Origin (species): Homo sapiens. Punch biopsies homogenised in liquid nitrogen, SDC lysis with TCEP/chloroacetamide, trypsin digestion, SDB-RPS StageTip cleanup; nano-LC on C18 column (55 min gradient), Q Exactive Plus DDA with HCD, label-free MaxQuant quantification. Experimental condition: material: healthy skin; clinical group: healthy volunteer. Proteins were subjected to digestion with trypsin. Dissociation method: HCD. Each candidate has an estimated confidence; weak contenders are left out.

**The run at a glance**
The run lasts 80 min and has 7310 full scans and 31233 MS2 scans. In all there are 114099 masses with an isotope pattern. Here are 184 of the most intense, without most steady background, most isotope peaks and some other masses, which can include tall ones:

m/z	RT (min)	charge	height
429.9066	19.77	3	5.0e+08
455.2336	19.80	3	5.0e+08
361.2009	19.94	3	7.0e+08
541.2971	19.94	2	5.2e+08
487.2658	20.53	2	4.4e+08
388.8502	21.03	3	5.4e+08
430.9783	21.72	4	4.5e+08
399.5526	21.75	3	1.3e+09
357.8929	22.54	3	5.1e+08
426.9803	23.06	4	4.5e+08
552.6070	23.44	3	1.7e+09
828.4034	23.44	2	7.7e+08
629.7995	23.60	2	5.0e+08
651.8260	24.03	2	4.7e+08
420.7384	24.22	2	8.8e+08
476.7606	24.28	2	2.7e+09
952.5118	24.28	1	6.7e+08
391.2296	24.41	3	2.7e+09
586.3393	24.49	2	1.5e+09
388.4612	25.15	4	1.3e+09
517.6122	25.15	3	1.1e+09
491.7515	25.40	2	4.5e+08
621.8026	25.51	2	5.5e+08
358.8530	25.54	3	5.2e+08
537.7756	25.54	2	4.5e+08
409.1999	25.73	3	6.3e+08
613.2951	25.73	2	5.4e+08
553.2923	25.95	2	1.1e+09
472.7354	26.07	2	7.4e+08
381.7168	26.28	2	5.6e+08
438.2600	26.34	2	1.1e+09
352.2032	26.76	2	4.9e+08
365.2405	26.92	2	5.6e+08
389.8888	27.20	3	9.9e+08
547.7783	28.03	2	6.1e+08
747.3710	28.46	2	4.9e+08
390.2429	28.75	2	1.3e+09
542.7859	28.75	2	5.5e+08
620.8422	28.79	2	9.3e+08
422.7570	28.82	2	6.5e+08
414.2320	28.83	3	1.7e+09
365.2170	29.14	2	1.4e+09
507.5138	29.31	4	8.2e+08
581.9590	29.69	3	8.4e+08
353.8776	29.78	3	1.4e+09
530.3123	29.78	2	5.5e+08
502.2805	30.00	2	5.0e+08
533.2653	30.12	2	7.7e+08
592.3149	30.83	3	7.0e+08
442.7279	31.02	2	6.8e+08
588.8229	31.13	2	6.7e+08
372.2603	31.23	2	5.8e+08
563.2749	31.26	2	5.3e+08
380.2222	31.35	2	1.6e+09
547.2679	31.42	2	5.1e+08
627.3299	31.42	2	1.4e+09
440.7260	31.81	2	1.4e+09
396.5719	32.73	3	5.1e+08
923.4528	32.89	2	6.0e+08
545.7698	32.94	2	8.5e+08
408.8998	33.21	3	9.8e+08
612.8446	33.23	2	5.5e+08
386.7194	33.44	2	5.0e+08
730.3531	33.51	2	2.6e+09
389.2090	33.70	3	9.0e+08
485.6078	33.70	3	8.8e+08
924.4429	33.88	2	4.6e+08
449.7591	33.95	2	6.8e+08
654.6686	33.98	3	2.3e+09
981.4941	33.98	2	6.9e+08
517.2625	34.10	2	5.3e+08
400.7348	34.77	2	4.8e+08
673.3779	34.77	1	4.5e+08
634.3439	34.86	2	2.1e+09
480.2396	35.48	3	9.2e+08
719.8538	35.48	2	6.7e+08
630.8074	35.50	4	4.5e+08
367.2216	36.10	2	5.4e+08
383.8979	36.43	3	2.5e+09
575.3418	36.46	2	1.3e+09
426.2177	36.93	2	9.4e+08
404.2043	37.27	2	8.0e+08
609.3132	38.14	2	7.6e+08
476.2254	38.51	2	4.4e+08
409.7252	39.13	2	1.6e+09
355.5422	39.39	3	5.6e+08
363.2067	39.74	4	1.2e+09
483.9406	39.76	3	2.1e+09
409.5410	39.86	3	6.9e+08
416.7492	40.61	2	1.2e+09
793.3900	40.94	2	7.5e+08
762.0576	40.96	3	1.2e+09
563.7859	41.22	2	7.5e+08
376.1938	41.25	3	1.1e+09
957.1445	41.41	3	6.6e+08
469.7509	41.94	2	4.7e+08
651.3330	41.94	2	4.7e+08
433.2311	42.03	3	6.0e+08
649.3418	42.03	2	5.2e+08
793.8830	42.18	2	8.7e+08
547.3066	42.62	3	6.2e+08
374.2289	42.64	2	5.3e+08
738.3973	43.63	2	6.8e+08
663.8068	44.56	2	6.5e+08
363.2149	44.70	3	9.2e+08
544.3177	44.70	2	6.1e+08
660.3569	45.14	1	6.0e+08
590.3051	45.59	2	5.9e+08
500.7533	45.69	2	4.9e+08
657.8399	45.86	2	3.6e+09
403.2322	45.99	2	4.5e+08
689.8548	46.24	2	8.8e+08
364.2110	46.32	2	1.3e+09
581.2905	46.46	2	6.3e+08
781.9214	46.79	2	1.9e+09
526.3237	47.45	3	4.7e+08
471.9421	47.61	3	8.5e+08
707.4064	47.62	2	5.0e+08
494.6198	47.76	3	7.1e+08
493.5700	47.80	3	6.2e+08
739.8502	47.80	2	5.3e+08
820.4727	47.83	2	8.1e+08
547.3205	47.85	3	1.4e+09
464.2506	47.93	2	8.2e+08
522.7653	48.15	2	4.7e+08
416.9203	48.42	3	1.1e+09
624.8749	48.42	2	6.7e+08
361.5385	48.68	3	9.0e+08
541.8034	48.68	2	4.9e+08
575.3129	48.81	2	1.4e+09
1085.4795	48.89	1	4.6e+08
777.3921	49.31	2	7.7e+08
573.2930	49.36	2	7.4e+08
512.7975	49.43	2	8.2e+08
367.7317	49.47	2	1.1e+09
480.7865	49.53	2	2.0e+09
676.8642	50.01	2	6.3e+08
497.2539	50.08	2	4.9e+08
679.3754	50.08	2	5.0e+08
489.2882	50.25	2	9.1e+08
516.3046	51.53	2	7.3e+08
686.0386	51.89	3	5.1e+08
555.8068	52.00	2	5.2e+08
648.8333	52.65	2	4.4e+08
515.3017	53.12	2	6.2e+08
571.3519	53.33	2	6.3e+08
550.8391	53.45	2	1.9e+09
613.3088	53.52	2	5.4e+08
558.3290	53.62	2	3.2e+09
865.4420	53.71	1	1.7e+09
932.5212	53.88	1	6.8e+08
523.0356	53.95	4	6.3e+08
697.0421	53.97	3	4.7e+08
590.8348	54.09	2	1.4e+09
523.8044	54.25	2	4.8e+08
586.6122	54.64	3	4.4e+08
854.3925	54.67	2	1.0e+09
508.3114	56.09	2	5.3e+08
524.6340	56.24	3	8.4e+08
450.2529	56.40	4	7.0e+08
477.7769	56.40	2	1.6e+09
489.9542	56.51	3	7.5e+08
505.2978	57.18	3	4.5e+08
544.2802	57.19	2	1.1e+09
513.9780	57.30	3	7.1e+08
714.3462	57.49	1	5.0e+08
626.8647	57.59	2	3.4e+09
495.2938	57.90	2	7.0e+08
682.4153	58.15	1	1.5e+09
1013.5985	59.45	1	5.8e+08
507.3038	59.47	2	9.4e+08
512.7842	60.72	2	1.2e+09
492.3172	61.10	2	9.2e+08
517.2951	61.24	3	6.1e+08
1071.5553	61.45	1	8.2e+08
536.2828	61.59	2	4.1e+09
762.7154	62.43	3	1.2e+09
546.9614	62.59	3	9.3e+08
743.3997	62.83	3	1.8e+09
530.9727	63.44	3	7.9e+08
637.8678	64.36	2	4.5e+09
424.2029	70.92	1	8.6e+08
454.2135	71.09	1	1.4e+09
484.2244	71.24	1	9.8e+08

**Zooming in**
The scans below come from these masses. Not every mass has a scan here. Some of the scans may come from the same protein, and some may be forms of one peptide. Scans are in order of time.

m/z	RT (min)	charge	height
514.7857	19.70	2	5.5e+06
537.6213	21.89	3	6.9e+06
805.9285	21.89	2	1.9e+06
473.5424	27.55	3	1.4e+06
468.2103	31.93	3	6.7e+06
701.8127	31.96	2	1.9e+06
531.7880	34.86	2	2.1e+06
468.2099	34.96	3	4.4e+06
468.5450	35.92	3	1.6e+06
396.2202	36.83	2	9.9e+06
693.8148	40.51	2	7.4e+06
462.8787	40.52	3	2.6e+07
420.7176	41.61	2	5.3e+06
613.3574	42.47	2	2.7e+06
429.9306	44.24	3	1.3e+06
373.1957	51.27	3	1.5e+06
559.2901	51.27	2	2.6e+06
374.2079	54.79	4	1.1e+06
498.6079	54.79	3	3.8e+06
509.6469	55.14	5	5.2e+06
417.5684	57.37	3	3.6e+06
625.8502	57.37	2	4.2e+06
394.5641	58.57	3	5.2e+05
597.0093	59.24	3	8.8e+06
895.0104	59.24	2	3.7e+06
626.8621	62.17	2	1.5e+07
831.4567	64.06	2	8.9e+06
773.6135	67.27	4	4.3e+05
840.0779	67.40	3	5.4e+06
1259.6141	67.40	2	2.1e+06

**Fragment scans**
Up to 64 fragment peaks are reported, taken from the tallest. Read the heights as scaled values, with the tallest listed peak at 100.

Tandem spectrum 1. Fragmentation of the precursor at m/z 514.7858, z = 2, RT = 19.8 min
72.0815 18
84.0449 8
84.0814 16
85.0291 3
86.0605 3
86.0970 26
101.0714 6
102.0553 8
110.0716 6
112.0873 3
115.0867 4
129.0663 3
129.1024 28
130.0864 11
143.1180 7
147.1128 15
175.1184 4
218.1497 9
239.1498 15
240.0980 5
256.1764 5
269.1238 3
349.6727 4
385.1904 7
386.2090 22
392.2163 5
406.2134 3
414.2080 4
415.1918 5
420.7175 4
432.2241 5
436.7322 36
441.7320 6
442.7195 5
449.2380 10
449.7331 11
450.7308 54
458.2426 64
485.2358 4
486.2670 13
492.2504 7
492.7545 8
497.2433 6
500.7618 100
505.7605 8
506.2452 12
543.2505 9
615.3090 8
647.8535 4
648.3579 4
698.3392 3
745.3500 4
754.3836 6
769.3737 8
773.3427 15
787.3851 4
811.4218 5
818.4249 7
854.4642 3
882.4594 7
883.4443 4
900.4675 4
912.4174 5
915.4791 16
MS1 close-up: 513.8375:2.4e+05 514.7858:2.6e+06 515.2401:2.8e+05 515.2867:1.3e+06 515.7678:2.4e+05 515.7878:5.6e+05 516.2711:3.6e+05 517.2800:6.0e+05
Marked peaks:
147.11: y1 +K
218.15: y2 +A
818.42: y7
915.48: y8 +P
458.24: y8++
648.36: b6
811.42: b7 +Y
406.21: b7++
882.46: b8 +A
441.73: b8++
129.10: y1-H2O
130.09: y1-NH3
449.24: y8-H2O++
449.73: y8-NH3++
854.46: a8
698.34: PGRHSY internal
84.08: immonium K-NH3
86.10: immonium L/I
110.07: immonium H
112.09: immonium R-NH3
Top candidate: IPGRHSYAK, probability 0.98

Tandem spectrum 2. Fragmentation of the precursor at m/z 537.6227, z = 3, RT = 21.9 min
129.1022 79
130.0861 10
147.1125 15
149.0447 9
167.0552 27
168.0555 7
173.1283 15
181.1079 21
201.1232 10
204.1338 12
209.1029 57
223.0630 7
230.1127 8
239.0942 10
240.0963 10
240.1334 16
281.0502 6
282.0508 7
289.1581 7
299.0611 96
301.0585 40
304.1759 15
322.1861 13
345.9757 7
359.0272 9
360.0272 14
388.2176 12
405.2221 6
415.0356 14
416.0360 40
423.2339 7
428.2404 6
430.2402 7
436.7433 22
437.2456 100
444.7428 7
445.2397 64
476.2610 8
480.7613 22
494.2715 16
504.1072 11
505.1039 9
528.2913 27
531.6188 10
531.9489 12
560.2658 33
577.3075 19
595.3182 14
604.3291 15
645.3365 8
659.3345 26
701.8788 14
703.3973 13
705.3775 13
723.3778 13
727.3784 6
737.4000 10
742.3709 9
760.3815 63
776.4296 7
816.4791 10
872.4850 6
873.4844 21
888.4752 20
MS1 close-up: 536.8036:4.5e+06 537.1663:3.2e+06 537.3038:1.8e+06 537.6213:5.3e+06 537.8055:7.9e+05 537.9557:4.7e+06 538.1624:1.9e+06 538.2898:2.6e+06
Marked peaks:
147.11: y1 +K
204.13: y2 +G
388.22: y4 +PS
445.24: y5 +G
560.27: y6 +D
659.33: y7 +V
760.38: y8 +T
888.48: y9 +K
444.74: y9++
645.34: y13++
701.88: y14++ +I
737.40: y15++ +A
209.10: b2 +HA
322.19: b3 +I
423.23: b4 +T
494.27: b5 +A
595.32: b6 +T
723.38: b7 +Q
129.10: y1-H2O
130.09: y1-NH3
742.37: y8-H2O
304.18: b3-H2O
405.22: b4-H2O
476.26: b5-H2O
577.31: b6-H2O
289.16: b6-H2O++
181.11: a2
531.62: parent-H2O+++
531.95: parent-NH3+++
173.13: TV-CO internal
201.12: TV internal
230.11: TQ internal
Top candidate: HAITATQKTVDGPSGK, probability 0.99

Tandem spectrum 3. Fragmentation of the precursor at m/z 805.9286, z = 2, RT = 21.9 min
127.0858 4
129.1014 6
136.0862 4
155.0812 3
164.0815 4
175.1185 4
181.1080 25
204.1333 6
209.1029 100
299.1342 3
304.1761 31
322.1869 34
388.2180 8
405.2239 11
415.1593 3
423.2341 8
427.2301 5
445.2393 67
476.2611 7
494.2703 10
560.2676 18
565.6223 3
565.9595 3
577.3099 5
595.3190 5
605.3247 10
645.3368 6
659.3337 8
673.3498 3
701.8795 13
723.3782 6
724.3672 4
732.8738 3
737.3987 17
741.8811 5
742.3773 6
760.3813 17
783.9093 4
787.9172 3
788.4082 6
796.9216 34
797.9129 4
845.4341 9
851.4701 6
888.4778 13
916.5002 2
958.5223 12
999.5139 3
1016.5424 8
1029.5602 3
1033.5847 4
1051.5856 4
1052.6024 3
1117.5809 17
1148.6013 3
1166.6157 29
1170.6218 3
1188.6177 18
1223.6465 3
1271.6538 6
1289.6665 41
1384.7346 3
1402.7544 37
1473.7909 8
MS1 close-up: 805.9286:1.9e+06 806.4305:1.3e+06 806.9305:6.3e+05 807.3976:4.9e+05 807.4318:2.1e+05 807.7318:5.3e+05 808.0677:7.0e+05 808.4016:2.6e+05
The same neutral mass as scan 2, at another charge and at about the same time. The peaks in common include scan 2's y5, y6, y7, y8, y9, y13++, y14++ and y15++.
Marked peaks:
204.13: y2 +GK
388.22: y4 +PS
445.24: y5 +G
560.27: y6 +D
659.33: y7 +V
760.38: y8 +T
888.48: y9 +K
1016.54: y10 +Q
1117.58: y11 +T
1188.62: y12 +A
1289.67: y13 +T
645.34: y13++
1402.75: y14 +I
701.88: y14++
1473.79: y15 +A
737.40: y15++
209.10: b2 +HA
322.19: b3 +I
423.23: b4 +T
494.27: b5 +A
595.32: b6 +T
723.38: b7 +Q
851.47: b8 +K
1051.59: b10 +TV
1166.62: b11 +D
732.87: b15++
129.10: y1-H2O
427.23: y5-H2O
742.38: y8-H2O
999.51: y10-NH3
1271.65: y13-H2O
1384.73: y14-H2O
304.18: b3-H2O
405.22: b4-H2O
476.26: b5-H2O
577.31: b6-H2O
1033.58: b10-H2O
1148.60: b11-H2O
724.37: b15-NH3++
181.11: a2
796.92: parent-H2O++
127.09: GP-CO internal
155.08: GP internal
299.13: GPSG internal
Top candidate: HAITATQKTVDGPSGK, probability 0.99

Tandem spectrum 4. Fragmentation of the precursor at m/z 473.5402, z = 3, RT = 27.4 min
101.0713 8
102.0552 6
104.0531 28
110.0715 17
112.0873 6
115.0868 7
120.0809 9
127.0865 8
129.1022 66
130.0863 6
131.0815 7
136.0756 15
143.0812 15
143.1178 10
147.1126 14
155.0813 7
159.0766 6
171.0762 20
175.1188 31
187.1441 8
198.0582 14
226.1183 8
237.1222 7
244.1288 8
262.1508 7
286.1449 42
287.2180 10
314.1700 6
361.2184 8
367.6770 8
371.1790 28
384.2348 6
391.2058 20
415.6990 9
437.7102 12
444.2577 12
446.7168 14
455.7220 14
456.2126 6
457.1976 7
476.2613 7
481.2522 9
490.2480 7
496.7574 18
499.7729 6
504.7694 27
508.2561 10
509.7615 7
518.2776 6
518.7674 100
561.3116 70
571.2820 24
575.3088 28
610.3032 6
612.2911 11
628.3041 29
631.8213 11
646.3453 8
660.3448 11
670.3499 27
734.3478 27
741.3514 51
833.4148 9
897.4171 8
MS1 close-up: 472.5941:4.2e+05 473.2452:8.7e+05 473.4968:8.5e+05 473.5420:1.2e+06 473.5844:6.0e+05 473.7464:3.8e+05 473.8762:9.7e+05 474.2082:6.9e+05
Marked peaks:
175.12: y1 +R
262.15: y2 +S
361.22: y3 +V
508.26: y4 +M(+15.99)
734.35: y6 +PE
367.68: y6++
897.42: y7 +Y
444.26: y4-CH4SO
490.25: y4-H2O
670.35: y6-CH4SO
833.41: y7-CH4SO
102.06: immonium E
104.05: immonium M
112.09: immonium R-NH3
136.08: immonium Y
Top candidate: MM(+15.99)DKYPEM(+15.99)VSR, probability 0.50; M(+15.99)MDKYPEM(+15.99)VSR, probability 0.40
The fragments leave the site open.

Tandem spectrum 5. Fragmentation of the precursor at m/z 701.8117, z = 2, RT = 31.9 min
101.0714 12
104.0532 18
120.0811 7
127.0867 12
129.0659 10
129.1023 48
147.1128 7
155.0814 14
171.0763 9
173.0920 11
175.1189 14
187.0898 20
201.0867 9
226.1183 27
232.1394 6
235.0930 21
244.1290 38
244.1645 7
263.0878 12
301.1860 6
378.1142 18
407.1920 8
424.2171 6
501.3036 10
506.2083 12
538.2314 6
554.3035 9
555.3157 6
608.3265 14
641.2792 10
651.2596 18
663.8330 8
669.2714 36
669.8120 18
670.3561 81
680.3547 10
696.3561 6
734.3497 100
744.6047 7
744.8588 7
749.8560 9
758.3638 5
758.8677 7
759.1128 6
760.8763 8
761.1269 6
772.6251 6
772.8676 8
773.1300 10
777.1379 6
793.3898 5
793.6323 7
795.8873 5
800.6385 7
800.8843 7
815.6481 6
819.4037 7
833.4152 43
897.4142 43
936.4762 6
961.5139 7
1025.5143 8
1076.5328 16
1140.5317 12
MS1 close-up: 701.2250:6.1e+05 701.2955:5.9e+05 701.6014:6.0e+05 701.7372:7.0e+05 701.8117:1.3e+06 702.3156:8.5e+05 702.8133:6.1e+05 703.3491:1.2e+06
Marked peaks:
175.12: y1 +R
734.35: y6
897.41: y7 +Y
1025.51: y8 +K
1140.53: y9 +D
263.09: b2 +MM
378.11: b3 +D
506.21: b4 +K
669.27: b5 +Y
833.42: y7-CH4SO
961.51: y8-CH4SO
1076.53: y9-CH4SO
651.26: b5-H2O
235.09: a2
641.28: a5
669.81: parent-CH4SO++
407.19: DKY internal
538.23: MDKY internal
104.05: immonium M
Top candidate: MMDKYPEM(+15.99)VSR, probability 0.99

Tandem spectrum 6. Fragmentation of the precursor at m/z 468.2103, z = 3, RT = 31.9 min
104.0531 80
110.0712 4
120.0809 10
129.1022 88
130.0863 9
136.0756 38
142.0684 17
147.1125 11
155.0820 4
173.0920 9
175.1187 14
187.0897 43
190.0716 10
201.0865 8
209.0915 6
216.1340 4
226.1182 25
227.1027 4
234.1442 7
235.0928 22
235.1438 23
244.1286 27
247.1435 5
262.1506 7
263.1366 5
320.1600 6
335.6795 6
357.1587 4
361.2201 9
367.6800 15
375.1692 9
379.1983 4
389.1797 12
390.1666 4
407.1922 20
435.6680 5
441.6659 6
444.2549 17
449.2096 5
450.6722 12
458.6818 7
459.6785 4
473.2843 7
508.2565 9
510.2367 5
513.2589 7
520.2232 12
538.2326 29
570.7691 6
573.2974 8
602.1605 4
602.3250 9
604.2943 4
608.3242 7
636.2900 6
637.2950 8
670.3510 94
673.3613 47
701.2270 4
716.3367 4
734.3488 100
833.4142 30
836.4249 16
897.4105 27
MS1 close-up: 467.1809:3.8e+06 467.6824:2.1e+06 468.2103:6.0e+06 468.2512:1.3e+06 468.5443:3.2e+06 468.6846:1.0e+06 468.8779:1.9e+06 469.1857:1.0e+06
Same neutral mass as scan 5, at another charge and at about the same time. Recurring here: that scan's y1, y6 and y7.
Marked peaks:
175.12: y1 +R
262.15: y2 +S
361.22: y3 +V
508.26: y4 +M(+15.99)
637.30: y5 +E
734.35: y6 +P
367.68: y6++
897.41: y7 +Y
449.21: y7++
513.26: y8++ +K
570.77: y9++ +D
636.29: y10++ +M
444.25: y4-CH4SO
573.30: y5-CH4SO
670.35: y6-CH4SO
716.34: y6-H2O
335.68: y6-CH4SO++
833.41: y7-CH4SO
604.29: y10-CH4SO++
235.09: a2
375.17: MDK internal
390.17: YPE internal
407.19: DKY internal
538.23: MDKY internal
104.05: immonium M
136.08: immonium Y
Top candidate: MMDKYPEM(+15.99)VSR, probability 0.99

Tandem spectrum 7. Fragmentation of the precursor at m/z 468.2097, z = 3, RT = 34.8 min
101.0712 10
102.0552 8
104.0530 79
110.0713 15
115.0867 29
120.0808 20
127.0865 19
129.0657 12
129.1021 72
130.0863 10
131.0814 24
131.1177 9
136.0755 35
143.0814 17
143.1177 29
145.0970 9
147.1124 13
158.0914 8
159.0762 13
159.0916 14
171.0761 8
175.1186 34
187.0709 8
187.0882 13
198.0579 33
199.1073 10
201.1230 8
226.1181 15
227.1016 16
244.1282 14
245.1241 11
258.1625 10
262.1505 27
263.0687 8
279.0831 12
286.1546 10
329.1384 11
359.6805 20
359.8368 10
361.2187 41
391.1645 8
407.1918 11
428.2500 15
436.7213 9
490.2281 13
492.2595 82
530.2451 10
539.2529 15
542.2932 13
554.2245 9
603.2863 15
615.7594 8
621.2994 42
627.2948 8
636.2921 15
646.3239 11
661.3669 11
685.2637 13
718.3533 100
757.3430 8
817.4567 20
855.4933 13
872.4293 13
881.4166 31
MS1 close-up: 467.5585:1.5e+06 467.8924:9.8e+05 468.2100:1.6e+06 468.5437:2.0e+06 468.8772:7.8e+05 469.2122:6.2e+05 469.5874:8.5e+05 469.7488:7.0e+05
Same precursor as scan 6, but 3 min later. A modification may sit on another residue here, which would move the fragments between the two sites. Recurring here: that scan's y1, y2, y3 and y10++.
Marked peaks:
175.12: y1 +R
262.15: y2 +S
361.22: y3 +V
492.26: y4 +M
621.30: y5 +E
718.35: y6 +P
359.68: y6++
881.42: y7 +Y
636.29: y10++ +M(+15.99)DK
279.08: b2 +MM(+15.99)
685.26: b5 +DKY
158.09: y1-NH3
245.12: y2-NH3
603.29: y5-H2O
199.11: PE-CO internal
227.10: PE internal
244.13: DK internal
263.07: M(+15.99)D internal
391.16: M(+15.99)DK internal
407.19: DKY internal
554.22: M(+15.99)DKY internal
102.06: immonium E
104.05: immonium M
136.08: immonium Y
Top candidate: MM(+15.99)DKYPEMVSR, probability 0.85; M(+15.99)MDKYPEMVSR, probability 0.10
The fragments leave the site open.

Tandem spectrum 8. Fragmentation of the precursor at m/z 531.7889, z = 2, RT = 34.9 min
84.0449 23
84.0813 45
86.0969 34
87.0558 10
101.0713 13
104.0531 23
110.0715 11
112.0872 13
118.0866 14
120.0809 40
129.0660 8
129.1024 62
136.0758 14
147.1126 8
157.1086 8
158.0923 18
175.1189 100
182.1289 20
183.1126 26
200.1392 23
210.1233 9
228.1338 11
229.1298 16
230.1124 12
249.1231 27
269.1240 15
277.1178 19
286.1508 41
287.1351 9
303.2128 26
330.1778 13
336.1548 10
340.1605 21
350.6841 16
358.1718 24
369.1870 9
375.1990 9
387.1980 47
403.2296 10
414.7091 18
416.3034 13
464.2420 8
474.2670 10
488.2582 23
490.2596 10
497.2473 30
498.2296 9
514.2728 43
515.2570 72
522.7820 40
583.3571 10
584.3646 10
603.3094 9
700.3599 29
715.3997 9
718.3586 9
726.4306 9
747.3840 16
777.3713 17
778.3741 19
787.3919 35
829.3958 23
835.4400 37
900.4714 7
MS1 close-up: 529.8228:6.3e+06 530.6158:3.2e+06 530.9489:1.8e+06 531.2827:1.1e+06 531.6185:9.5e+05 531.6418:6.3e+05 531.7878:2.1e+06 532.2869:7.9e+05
Marked peaks:
118.09: y1 +V
835.44: y7
228.13: b2 +QV
718.36: b6
210.12: b2-H2O
700.36: b6-H2O
350.68: b6-H2O++
829.40: b7-NH3
414.71: b7-H2O++
464.24: b8-H2O++
101.07: a1
200.14: a2
522.78: parent-H2O++
84.04: immonium Q-NH3
87.06: immonium N
112.09: immonium R-NH3
136.08: immonium Y
Top candidate: QVNYRGQVV, probability 0.30

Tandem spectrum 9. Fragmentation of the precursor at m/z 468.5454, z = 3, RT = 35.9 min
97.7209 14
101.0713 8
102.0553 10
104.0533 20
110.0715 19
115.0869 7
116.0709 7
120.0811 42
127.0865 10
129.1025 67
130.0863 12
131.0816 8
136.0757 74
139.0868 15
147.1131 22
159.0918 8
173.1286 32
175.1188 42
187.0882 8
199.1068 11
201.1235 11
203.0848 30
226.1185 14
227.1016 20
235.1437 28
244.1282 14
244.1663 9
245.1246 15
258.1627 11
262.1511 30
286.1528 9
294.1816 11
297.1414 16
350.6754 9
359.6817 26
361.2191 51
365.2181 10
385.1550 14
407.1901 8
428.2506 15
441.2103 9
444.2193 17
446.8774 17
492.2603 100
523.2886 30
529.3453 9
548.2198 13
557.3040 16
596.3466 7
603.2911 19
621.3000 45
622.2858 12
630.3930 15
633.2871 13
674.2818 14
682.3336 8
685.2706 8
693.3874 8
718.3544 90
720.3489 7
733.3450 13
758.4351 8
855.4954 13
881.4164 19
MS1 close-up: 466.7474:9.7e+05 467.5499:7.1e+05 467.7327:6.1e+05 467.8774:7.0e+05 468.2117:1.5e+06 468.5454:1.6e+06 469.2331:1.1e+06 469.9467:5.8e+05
Marked peaks:
175.12: y1 +R
262.15: y2 +S
361.22: y3 +V
492.26: y4 +M
621.30: y5 +E
718.35: y6 +P
359.68: y6++
881.42: y7 +Y
441.21: y7++
685.27: b5
245.12: y2-NH3
603.29: y5-H2O
350.68: y6-H2O++
446.88: parent-CH4SO+++
199.11: PE-CO internal
227.10: PE internal
244.13: DK internal
407.19: DKY internal
102.06: immonium E
104.05: immonium M
136.08: immonium Y
Top candidate: M(+15.99)MDKYPEMVSR selected as M+1, probability 0.55; MM(+15.99)DKYPEMVSR selected as M+1, probability 0.45
The fragments leave the site open.

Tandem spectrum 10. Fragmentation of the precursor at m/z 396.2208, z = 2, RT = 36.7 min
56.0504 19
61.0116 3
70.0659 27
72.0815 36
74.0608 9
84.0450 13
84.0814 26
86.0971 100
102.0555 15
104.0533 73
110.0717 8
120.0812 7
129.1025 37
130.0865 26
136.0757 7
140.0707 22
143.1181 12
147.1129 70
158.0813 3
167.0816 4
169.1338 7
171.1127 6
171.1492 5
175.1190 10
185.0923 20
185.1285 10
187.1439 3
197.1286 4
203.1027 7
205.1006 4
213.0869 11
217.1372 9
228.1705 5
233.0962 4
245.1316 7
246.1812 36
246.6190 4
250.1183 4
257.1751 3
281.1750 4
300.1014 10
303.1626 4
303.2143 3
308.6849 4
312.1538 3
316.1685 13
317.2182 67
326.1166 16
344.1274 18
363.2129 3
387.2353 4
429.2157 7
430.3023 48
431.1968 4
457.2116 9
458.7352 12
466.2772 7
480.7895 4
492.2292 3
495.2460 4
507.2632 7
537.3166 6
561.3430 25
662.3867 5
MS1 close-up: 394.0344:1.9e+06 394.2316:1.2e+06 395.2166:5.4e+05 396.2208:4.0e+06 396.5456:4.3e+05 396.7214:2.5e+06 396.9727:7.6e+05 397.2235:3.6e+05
Marked peaks:
147.11: y1 +K
246.18: y2 +V
317.22: y3 +A
430.30: y4 +L
561.34: y5 +M
281.18: y5++
662.39: y6 +T
129.10: y1-H2O
130.09: y1-NH3
228.17: y2-H2O
213.09: b2-H2O
344.13: b3-H2O
457.21: b4-H2O
102.06: a1
203.10: a2
143.12: AV-CO internal
171.11: AV internal
185.13: LA internal
205.10: TM-CO internal
217.14: ML-CO internal
233.10: TM internal
245.13: ML internal
316.17: MLA internal
72.08: immonium V
74.06: immonium T
84.05: immonium E-H2O
84.08: immonium K-NH3
86.10: immonium L/I
104.05: immonium M
Top candidate: ETMLAVK, probability 0.99

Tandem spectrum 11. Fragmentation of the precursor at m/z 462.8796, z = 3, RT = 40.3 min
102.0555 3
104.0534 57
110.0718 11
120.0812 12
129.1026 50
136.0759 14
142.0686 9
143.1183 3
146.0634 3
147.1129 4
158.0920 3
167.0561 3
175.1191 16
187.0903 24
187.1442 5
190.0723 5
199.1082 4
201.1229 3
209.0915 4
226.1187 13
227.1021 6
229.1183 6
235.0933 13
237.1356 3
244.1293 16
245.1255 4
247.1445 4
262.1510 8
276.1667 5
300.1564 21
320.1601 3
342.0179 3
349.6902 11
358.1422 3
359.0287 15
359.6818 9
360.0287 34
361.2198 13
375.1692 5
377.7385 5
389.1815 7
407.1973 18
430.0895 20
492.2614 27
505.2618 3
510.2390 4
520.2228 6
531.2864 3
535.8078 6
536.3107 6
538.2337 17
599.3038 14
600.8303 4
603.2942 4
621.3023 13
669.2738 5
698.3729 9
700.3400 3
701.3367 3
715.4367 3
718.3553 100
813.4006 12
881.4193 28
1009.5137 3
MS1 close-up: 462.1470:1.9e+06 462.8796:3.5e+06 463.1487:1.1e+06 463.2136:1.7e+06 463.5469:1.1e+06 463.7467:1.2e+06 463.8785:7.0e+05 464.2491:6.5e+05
Against scan 7, the neutral mass is about 15.99 Da lighter. Recurring here: that scan's y1, y2, y3, y4, y5, y6, y6++ and y7. Shifted by that mass: scan 7's b5 to 669.27.
Marked peaks:
175.12: y1 +R
262.15: y2 +S
361.22: y3 +V
492.26: y4 +M
621.30: y5 +E
718.36: y6 +P
359.68: y6++
881.42: y7 +Y
1009.51: y8 +K
505.26: y8++
669.27: b5
158.09: y1-NH3
245.13: y2-NH3
603.29: y5-H2O
700.34: y6-H2O
235.09: a2
199.11: PE-CO internal
209.09: PE-H2O internal
227.10: PE internal
244.13: DK internal
358.14: PEM internal
375.17: MDK internal
538.23: MDKY internal
102.06: immonium E
104.05: immonium M
136.08: immonium Y
Top candidate: MMDKYPEMVSR, probability 0.99

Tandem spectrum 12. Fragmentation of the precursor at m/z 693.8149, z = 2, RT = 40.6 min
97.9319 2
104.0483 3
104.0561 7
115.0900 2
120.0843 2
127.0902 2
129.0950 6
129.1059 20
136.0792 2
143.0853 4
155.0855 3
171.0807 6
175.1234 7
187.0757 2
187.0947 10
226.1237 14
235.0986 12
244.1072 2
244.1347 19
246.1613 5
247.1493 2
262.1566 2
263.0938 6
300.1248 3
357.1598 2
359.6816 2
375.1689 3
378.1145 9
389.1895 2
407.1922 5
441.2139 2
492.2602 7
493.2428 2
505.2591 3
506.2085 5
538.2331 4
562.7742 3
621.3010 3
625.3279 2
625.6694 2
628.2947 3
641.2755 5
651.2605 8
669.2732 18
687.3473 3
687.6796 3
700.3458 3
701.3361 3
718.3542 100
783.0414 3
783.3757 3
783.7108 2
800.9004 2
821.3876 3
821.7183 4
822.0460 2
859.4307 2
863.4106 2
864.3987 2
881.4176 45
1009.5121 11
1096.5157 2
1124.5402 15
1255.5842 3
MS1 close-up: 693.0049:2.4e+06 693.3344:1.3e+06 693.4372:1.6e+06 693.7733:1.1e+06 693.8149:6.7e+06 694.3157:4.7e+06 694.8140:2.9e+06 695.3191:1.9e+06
The same neutral mass as scan 11, in a different charge state and at about the same time. The peaks in common include scan 11's b5, y4, y5, y6, y6++, y7, y8 and y8++.
Marked peaks:
492.26: y4
621.30: y5 +E
718.35: y6 +P
359.68: y6++
881.42: y7 +Y
441.21: y7++
1009.51: y8 +K
505.26: y8++
1124.54: y9 +D
562.77: y9++
1255.58: y10 +M
628.29: y10++
378.11: b3 +MMD
506.21: b4 +K
669.27: b5 +Y
700.35: y6-H2O
863.41: y7-H2O
864.40: y7-NH3
651.26: b5-H2O
641.28: a5
375.17: MDK internal
407.19: DKY internal
538.23: MDKY internal
Top candidate: MMDKYPEMVSR, probability 0.99

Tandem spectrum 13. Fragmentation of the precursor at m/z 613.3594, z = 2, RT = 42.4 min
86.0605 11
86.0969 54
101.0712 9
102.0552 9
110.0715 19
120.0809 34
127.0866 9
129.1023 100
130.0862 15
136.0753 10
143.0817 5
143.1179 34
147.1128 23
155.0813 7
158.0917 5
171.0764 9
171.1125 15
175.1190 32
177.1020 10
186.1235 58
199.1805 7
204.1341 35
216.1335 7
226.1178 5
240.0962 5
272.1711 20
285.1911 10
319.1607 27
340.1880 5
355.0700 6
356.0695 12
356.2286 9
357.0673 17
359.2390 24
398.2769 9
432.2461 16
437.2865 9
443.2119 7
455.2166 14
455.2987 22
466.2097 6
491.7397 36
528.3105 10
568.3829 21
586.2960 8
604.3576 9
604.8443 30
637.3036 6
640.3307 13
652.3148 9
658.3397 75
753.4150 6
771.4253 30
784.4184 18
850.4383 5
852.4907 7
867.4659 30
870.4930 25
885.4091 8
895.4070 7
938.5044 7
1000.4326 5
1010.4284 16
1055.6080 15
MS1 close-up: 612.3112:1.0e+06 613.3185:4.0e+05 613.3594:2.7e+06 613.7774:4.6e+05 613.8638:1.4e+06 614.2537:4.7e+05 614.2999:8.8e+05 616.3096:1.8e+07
Marked peaks:
147.11: y1 +K
204.13: y2 +G
319.16: y3 +N(+0.98)
432.25: y4 +L
658.34: y6 +PE
771.43: y7 +I
870.49: y8 +V
1055.61: y10 +GK
528.31: y10++
171.11: b2 +AV
356.23: b4 +GK
455.30: b5 +V
568.38: b6 +I
129.10: y1-H2O
130.09: y1-NH3
186.12: y2-H2O
640.33: y6-H2O
753.42: y7-H2O
852.49: y8-H2O
437.29: b5-H2O
143.12: a2
604.36: parent-H2O++
604.84: parent-NH3++
285.19: VGK internal
340.19: IPE internal
398.28: GKVI internal
455.22: PELN(+0.98) internal
86.10: immonium L/I
102.06: immonium E
Top candidate: AVGKVIPELN(+0.98)GK, probability 0.99

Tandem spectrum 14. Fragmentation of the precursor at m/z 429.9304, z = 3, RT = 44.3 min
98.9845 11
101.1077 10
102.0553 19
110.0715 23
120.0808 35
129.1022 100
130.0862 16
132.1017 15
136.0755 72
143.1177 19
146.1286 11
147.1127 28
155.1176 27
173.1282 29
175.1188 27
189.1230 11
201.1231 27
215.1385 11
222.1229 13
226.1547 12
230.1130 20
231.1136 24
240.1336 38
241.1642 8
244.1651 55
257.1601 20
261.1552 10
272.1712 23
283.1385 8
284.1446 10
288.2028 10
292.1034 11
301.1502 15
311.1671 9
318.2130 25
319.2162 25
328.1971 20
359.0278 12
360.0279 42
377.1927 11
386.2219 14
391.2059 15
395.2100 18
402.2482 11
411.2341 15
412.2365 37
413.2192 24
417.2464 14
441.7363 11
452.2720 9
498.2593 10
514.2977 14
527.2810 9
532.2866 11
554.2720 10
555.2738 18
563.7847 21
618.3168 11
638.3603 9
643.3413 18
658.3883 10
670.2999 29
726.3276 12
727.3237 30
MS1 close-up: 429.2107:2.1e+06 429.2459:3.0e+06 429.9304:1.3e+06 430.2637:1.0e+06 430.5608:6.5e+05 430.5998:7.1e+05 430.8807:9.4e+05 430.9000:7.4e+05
Marked peaks:
147.11: y1 +K
244.17: y2 +P
328.20: b5++
129.10: y1-H2O
130.09: y1-NH3
226.15: y2-H2O
638.36: b5-NH3
514.30: b8-NH3++
101.11: a1
102.06: immonium E
136.08: immonium Y
Top candidate: KRQLELYLPK, probability 0.90

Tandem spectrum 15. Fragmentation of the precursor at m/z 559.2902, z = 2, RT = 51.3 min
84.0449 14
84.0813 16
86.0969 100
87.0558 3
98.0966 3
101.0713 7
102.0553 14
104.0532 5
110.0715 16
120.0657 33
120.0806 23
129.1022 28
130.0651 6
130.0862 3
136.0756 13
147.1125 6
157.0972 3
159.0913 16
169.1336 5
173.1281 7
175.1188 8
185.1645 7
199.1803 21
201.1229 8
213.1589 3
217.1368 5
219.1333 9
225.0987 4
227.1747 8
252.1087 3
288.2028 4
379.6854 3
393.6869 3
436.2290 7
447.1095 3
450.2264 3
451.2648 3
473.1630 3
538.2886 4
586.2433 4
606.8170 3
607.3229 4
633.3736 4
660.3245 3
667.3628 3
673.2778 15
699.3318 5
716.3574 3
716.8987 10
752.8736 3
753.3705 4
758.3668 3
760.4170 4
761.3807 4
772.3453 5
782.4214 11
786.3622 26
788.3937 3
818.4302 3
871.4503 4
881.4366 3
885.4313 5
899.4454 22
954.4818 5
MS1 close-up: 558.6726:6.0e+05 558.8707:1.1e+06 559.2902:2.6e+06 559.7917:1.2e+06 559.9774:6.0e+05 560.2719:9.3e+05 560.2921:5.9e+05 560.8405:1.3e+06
Marked peaks:
120.07: y1 +T
667.36: b6
885.43: b8 +M(+15.99)A
102.06: y1-H2O
86.10: immonium L/I
104.05: immonium M
110.07: immonium H
120.08: immonium F
Top candidate: TAHFLPM(+15.99)AIT, probability 0.85

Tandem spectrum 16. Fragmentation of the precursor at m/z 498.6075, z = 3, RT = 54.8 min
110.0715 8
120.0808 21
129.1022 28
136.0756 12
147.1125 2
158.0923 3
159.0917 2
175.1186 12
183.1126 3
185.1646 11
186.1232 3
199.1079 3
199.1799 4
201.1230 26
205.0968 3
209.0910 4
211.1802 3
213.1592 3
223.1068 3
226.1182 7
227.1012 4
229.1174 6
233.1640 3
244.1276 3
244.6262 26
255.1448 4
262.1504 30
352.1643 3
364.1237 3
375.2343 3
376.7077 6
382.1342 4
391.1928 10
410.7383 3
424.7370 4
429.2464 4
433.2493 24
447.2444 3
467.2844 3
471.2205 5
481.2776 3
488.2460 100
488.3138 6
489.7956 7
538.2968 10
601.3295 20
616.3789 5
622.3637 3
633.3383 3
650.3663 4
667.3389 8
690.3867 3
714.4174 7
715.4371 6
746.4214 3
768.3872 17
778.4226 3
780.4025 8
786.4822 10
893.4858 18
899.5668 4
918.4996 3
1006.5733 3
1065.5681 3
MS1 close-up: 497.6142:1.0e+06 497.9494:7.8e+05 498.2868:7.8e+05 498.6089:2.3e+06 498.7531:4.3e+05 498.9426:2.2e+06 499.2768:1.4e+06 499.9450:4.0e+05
Marked peaks:
175.12: y1 +R
262.15: y2 +S
391.19: y3 +E
488.25: y4 +P
244.63: y4++
601.33: y5 +L
714.42: y6 +L
918.50: y8 +GF
1065.57: y9 +F
244.13: b2 +DK
429.25: b4 +GK
633.34: b6 +FG
780.40: b7 +F
893.49: b8 +L
447.24: b8++
1006.57: b9 +L
158.09: y1-NH3
471.22: y4-NH3
226.12: b2-H2O
227.10: b2-NH3
186.12: KG internal
205.10: FG internal
352.16: FGF internal
120.08: immonium F
Top candidate: DKGKFGFLLPESR, probability 0.98

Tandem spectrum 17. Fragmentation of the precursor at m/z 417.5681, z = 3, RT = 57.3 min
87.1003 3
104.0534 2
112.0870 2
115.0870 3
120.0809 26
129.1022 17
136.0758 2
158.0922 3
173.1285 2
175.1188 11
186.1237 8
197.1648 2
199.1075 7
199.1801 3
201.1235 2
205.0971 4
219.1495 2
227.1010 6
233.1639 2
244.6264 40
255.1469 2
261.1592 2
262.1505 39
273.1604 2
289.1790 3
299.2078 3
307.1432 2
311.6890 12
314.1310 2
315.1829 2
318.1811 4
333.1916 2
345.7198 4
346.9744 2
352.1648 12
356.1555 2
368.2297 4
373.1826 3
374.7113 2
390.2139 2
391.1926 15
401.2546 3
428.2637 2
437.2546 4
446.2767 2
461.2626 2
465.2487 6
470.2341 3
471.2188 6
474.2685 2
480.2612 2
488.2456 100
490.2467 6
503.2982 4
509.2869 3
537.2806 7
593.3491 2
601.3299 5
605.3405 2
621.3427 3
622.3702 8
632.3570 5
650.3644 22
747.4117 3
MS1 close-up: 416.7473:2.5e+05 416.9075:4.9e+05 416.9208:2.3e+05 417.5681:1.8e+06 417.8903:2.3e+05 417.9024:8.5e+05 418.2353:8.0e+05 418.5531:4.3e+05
Against scan 16, the neutral mass is about 243.12 Da lighter. Shared peaks include scan 16's y1, y2, y3, y4, y4++ and y5. Shifted by that mass: that scan's b4 to 186.12 (b2 here), b6 to 390.21 (b4 here), b7 to 537.28 (b5 here), b8 to 650.36 (b6 here).
Marked peaks:
175.12: y1 +R
262.15: y2 +S
391.19: y3 +E
488.25: y4 +P
244.63: y4++
601.33: y5 +L
186.12: b2 +GK
333.19: b3 +F
390.21: b4 +G
537.28: b5 +F
650.36: b6 +L
158.09: y1-NH3
470.23: y4-H2O
471.22: y4-NH3
315.18: b3-H2O
373.18: b4-NH3
632.36: b6-H2O
509.29: a5
622.37: a6
199.11: PE-CO internal
205.10: FG internal
227.10: PE internal
233.16: FL-CO internal
261.16: FL internal
318.18: GFL internal
352.16: FGF internal
465.25: FGFL internal
480.26: KFGF internal
112.09: immonium R-NH3
120.08: immonium F
Top candidate: GKFGFLLPESR, probability 0.99

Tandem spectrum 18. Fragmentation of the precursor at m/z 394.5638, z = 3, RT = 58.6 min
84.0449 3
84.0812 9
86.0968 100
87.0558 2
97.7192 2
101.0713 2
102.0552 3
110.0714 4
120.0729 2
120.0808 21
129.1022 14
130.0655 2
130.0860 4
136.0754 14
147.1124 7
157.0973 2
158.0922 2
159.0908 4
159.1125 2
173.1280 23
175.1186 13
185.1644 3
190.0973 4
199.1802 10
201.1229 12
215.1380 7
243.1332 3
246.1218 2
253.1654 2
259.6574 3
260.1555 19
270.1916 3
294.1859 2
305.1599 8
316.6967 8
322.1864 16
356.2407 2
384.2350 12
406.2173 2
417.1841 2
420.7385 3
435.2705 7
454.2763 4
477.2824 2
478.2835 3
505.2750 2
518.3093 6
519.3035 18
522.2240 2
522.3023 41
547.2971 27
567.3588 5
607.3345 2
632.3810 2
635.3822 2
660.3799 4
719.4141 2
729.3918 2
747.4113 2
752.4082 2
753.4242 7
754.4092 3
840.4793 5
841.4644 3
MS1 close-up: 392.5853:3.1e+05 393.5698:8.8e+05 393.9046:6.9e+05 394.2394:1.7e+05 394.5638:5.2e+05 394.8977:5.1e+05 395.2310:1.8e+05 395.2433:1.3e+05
Marked peaks:
175.12: y1 +R
322.19: y2 +F
435.27: y3 +I
522.30: y4 +S
635.38: y5 +L
270.19: b2 +IR
384.24: b3 +N
547.30: b4 +Y
660.38: b5 +L
747.41: b6 +S
158.09: y1-NH3
305.16: y2-NH3
505.28: y4-NH3
253.17: b2-NH3
356.24: a3
519.30: a4
719.41: a6
173.13: LS-CO internal
201.12: LS internal
86.10: immonium L/I
87.06: immonium N
120.08: immonium F
136.08: immonium Y
Top candidate: IRNYLSIFR, probability 0.99

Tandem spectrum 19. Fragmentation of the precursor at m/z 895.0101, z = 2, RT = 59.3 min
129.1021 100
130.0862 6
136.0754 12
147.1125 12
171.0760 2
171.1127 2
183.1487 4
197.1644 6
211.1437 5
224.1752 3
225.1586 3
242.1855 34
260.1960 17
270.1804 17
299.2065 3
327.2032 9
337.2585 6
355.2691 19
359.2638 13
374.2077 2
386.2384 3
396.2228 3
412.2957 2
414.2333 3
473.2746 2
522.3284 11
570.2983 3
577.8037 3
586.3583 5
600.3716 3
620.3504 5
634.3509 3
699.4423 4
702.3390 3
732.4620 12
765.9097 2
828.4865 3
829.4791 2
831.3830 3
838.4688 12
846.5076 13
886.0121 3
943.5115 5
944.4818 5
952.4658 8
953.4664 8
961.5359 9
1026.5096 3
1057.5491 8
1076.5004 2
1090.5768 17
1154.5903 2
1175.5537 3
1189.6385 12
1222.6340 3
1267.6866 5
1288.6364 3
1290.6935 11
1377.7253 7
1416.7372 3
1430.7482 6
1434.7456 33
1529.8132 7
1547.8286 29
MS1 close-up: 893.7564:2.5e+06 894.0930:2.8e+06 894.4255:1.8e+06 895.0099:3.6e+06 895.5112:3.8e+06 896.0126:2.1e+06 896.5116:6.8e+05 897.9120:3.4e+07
Marked peaks:
147.11: y1 +K
260.20: y2 +L
359.26: y3 +V
522.33: y4 +Y
732.46: y6 +PL
846.51: y7 +N
961.54: y8 +D
1090.58: y9 +E
1189.64: y10 +V
1290.69: y11 +T
1377.73: y12 +S
1434.75: y13 +G
1547.83: y14 +I
838.47: y15++ +K
242.19: b2 +IK
355.27: b3 +I
412.30: b4 +G
600.37: b6 +ST
699.44: b7 +V
828.49: b8 +E
943.51: b9 +D
1057.55: b10 +N
1154.59: b11 +P
577.80: b11++
1267.69: b12 +L
634.35: b12++
1430.75: b13 +Y
1529.81: b14 +V
129.10: y1-H2O
130.09: y1-NH3
829.48: y7-NH3
1416.74: y13-H2O
765.91: y14-NH3++
224.18: b2-H2O
225.16: b2-NH3
337.26: b3-H2O
886.01: parent-H2O++
171.11: IG internal
183.15: PL-CO internal
211.14: PL internal
299.21: KIG internal
374.21: PLY internal
386.24: KIGS internal
473.27: PLYV internal
586.36: PLYVL internal
136.08: immonium Y
Top candidate: IKIGSTVEDNPLYVLK, probability 0.99

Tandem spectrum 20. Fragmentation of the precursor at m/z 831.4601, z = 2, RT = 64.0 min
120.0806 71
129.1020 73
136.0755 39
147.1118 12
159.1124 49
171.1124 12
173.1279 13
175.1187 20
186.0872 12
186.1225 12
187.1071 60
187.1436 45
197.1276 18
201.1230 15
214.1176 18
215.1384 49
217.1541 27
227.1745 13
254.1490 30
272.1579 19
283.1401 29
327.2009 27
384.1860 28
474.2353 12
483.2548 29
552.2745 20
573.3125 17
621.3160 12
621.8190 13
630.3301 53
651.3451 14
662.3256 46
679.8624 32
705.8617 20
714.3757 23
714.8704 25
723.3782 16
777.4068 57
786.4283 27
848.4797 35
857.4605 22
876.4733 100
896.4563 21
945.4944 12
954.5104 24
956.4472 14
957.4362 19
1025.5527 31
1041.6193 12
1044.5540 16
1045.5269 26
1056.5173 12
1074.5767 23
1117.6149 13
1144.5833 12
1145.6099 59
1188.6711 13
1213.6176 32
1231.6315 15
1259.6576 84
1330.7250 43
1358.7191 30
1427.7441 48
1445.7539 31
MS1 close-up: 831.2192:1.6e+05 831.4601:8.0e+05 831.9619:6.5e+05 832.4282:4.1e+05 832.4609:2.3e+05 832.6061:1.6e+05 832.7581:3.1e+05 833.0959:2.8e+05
Marked peaks:
217.15: y2 +VV
786.43: y8
1041.62: y10 +RV
1188.67: y11 +F
215.14: b2 +LT
272.16: b3 +G
474.24: b5 +MA
777.41: b7 +FR
876.47: b8 +V
1074.58: b10 +PT
1145.61: b11 +A
573.31: b11++
1259.66: b12 +N
630.33: b12++
1358.72: b13 +V
679.86: b13++
1445.75: b14 +S
723.38: b14++
197.13: b2-H2O
254.15: b3-H2O
621.82: b12-NH3++
1427.74: b14-H2O
714.38: b14-H2O++
714.87: b14-NH3++
187.14: a2
848.48: a8
1117.61: a11
1330.73: a13
159.11: VS-CO internal
186.09: AN internal
186.12: NV-CO internal
187.11: VS internal
214.12: NV internal
384.19: PTAN internal
483.25: PTANV internal
120.08: immonium F
Top candidate: LTGMAFRVPTANVSVV, probability 0.99

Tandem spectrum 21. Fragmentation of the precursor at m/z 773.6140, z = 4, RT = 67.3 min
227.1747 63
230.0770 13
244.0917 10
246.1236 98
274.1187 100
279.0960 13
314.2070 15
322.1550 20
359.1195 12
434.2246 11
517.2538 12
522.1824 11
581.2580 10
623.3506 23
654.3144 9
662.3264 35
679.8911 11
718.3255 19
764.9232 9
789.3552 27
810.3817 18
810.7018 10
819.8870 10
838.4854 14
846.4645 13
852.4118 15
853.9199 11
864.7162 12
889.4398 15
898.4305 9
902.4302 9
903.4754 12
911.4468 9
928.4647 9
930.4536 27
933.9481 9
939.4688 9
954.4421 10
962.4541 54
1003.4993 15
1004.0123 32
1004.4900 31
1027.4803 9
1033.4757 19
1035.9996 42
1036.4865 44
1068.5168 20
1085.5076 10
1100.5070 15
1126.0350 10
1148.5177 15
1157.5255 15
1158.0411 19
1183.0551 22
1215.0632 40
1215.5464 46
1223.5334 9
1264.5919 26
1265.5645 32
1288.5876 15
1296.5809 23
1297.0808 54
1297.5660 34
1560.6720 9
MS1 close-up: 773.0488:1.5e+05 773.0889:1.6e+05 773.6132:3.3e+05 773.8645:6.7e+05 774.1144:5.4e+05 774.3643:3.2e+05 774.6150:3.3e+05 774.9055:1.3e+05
Marked peaks:
434.22: y4
581.26: y5 +M(+15.99)
718.33: y6 +H
789.36: y7 +A
1033.48: y9 +LM
517.25: y9++
1148.52: y10 +D
852.41: y15++
933.95: y16++ +Y
962.45: y17++ +G
1036.00: y18++ +F
1100.51: y19++ +E
1157.53: y20++ +N
1215.06: y21++ +D
810.38: y21+++
1296.58: y22++ +Y
864.72: y22+++
227.17: b2 +LI
314.21: b3 +S
930.45: y17-CH4SO++
1027.48: y18-NH3++
1068.52: y19-CH4SO++
359.12: DNE internal
522.18: YDNE internal
1297.08: y22++ isotope
Top candidate: LISWYDNEFGYSNRVVDLMAHM(+15.99)ASKE, probability 0.99

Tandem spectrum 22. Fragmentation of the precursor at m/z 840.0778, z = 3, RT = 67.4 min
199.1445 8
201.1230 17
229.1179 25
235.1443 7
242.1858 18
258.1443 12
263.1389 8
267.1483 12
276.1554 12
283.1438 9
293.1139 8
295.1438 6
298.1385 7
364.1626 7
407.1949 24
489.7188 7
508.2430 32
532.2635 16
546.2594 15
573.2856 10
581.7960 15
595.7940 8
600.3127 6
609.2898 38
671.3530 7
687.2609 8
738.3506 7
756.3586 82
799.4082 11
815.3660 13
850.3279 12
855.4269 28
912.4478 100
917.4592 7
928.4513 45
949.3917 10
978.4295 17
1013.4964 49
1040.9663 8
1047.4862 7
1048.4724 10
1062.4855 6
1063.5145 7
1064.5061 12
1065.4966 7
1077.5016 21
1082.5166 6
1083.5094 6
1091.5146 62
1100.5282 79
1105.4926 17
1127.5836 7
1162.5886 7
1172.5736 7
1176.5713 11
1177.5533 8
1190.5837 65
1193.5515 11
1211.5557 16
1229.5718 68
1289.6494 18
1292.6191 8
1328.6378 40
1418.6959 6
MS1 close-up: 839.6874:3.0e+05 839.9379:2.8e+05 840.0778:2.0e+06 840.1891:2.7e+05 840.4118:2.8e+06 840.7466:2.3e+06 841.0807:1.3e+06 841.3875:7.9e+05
Marked peaks:
276.16: y2 +EK
407.19: y3 +M
508.24: y4 +T
609.29: y5 +T
756.36: y6 +F
855.43: y7 +V
912.45: y8 +G
1013.50: y9 +T
1100.53: y10 +S
1229.57: y11 +E
1328.64: y12 +V
242.19: b2 +IK
600.31: b5 +WGD
671.35: b6 +A
799.41: b8 +GA
928.45: b9 +E
1091.51: b10 +Y
546.26: b10++
1190.58: b11 +V
595.79: b11++
1289.65: b12 +V
1418.70: b13 +E
258.14: y2-H2O
738.35: y6-H2O
1082.52: y10-H2O
1083.51: y10-NH3
1211.56: y11-H2O
1172.57: b11-H2O
1177.55: b22-H2O++
1063.51: a10
1162.59: a11
199.14: VV internal
201.12: VE-CO internal
229.12: VE internal
235.14: YV-CO internal
263.14: YV internal
293.11: EY internal
Top candidate: IKWGDAGAEYVVESTGVFTTMEK, probability 0.99

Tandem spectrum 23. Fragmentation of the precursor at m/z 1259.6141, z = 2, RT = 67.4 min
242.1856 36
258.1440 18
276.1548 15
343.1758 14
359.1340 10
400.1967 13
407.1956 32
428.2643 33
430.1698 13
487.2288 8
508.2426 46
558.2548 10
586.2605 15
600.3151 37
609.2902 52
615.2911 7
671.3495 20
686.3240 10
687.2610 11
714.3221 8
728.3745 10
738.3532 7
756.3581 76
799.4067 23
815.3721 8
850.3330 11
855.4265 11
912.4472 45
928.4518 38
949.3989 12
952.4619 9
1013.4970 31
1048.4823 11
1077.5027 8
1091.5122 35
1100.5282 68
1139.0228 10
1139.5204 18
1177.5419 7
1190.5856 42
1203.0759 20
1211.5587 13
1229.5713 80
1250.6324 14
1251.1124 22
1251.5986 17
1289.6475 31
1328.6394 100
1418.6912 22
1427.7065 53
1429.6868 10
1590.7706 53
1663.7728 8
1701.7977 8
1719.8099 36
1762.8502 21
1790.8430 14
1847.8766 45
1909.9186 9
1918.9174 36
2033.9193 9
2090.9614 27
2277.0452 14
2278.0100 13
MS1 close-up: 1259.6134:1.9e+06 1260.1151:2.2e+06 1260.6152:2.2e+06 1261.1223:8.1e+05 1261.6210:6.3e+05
The same neutral mass as scan 22, in a different charge state and at about the same time. The peaks in common include that scan's y5, y6, y7, y8, y9, y10, y11 and y12.
Marked peaks:
276.15: y2 +EK
407.20: y3 +M
508.24: y4 +T
609.29: y5 +T
756.36: y6 +F
855.43: y7 +V
912.45: y8 +G
1013.50: y9 +T
1100.53: y10 +S
1229.57: y11 +E
615.29: y11++
1328.64: y12 +V
1427.71: y13 +V
1590.77: y14 +Y
1719.81: y15 +E
1790.84: y16 +A
1847.88: y17 +G
1918.92: y18 +A
2033.92: y19 +D
2090.96: y20 +G
2277.05: y21 +W
1139.02: y21++
1203.08: y22++ +K
242.19: b2 +IK
428.26: b3 +W
600.32: b5 +GD
671.35: b6 +A
728.37: b7 +G
799.41: b8 +A
928.45: b9 +E
1091.51: b10 +Y
1190.59: b11 +V
1289.65: b12 +V
1418.69: b13 +E
1762.85: b17
1909.92: b18 +F
258.14: y2-H2O
738.35: y6-H2O
1211.56: y11-H2O
1701.80: y15-H2O
1177.54: b22-H2O++
359.13: WGD internal
430.17: WGDA internal
487.23: KWGD internal
1139.52: y21++ isotope
Top candidate: IKWGDAGAEYVVESTGVFTTMEK, probability 0.99

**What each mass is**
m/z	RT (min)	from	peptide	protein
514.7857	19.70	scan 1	IPGRHSYAK	CPA3
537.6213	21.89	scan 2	HAITATQKTVDGPSGK	GAPDH
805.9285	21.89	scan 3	HAITATQKTVDGPSGK	GAPDH
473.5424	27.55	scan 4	MM(+15.99)DKYPEM(+15.99)VSR (site uncertain)	CPA3
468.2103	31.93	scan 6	MMDKYPEM(+15.99)VSR	CPA3
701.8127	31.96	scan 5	MMDKYPEM(+15.99)VSR	CPA3
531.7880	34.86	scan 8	QVNYRGQVV (only a guess)	CAPN1, if the peptide is right
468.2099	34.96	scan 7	MM(+15.99)DKYPEMVSR (site uncertain)	CPA3
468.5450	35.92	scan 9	M(+15.99)MDKYPEMVSR selected as M+1 (site uncertain)	CPA3
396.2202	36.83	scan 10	ETMLAVK	CPA3 (or a close relative)
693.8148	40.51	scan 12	MMDKYPEMVSR	CPA3
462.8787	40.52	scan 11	MMDKYPEMVSR	CPA3
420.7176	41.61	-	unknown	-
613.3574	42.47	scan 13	AVGKVIPELN(+0.98)GK	GAPDH
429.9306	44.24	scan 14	KRQLELYLPK	SERPINA5
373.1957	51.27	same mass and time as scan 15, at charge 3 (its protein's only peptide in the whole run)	TAHFLPM(+15.99)AIT	FGF7 (rests on one peptide)
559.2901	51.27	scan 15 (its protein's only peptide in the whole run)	TAHFLPM(+15.99)AIT	FGF7 (rests on one peptide)
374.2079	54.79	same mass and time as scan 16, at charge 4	DKGKFGFLLPESR	CPA3
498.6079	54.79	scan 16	DKGKFGFLLPESR	CPA3
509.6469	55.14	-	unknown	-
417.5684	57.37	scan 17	GKFGFLLPESR	CPA3
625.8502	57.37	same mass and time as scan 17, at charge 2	GKFGFLLPESR	CPA3
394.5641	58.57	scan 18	IRNYLSIFR	CAPN1
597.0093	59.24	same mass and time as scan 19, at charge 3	IKIGSTVEDNPLYVLK	CPA3
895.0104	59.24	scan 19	IKIGSTVEDNPLYVLK	CPA3
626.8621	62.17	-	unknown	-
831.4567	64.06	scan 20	LTGMAFRVPTANVSVV	GAPDH
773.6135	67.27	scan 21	LISWYDNEFGYSNRVVDLMAHM(+15.99)ASKE	GAPDH
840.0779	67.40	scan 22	IKWGDAGAEYVVESTGVFTTMEK	GAPDH
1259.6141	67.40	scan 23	IKWGDAGAEYVVESTGVFTTMEK	GAPDH

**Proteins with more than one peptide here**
- Scans 1, 4, 5, 6, 7, 9, 10, 11, 12, 16, 17 and 19: 6 peptides of Mast cell carboxypeptidase A (CPA3, P15088). These scans cover residues 110-118, 132-158, 381-393 and 400-406 of its 417 residues. 1 of the peptides could also come from a close relative.
- Scans 2, 3, 13, 20, 21, 22 and 23: 5 peptides of Glyceraldehyde-3-phosphate dehydrogenase (GAPDH, P04406). These scans cover residues 85-107, 179-194, 216-243 and 310-335 of its 335 residues.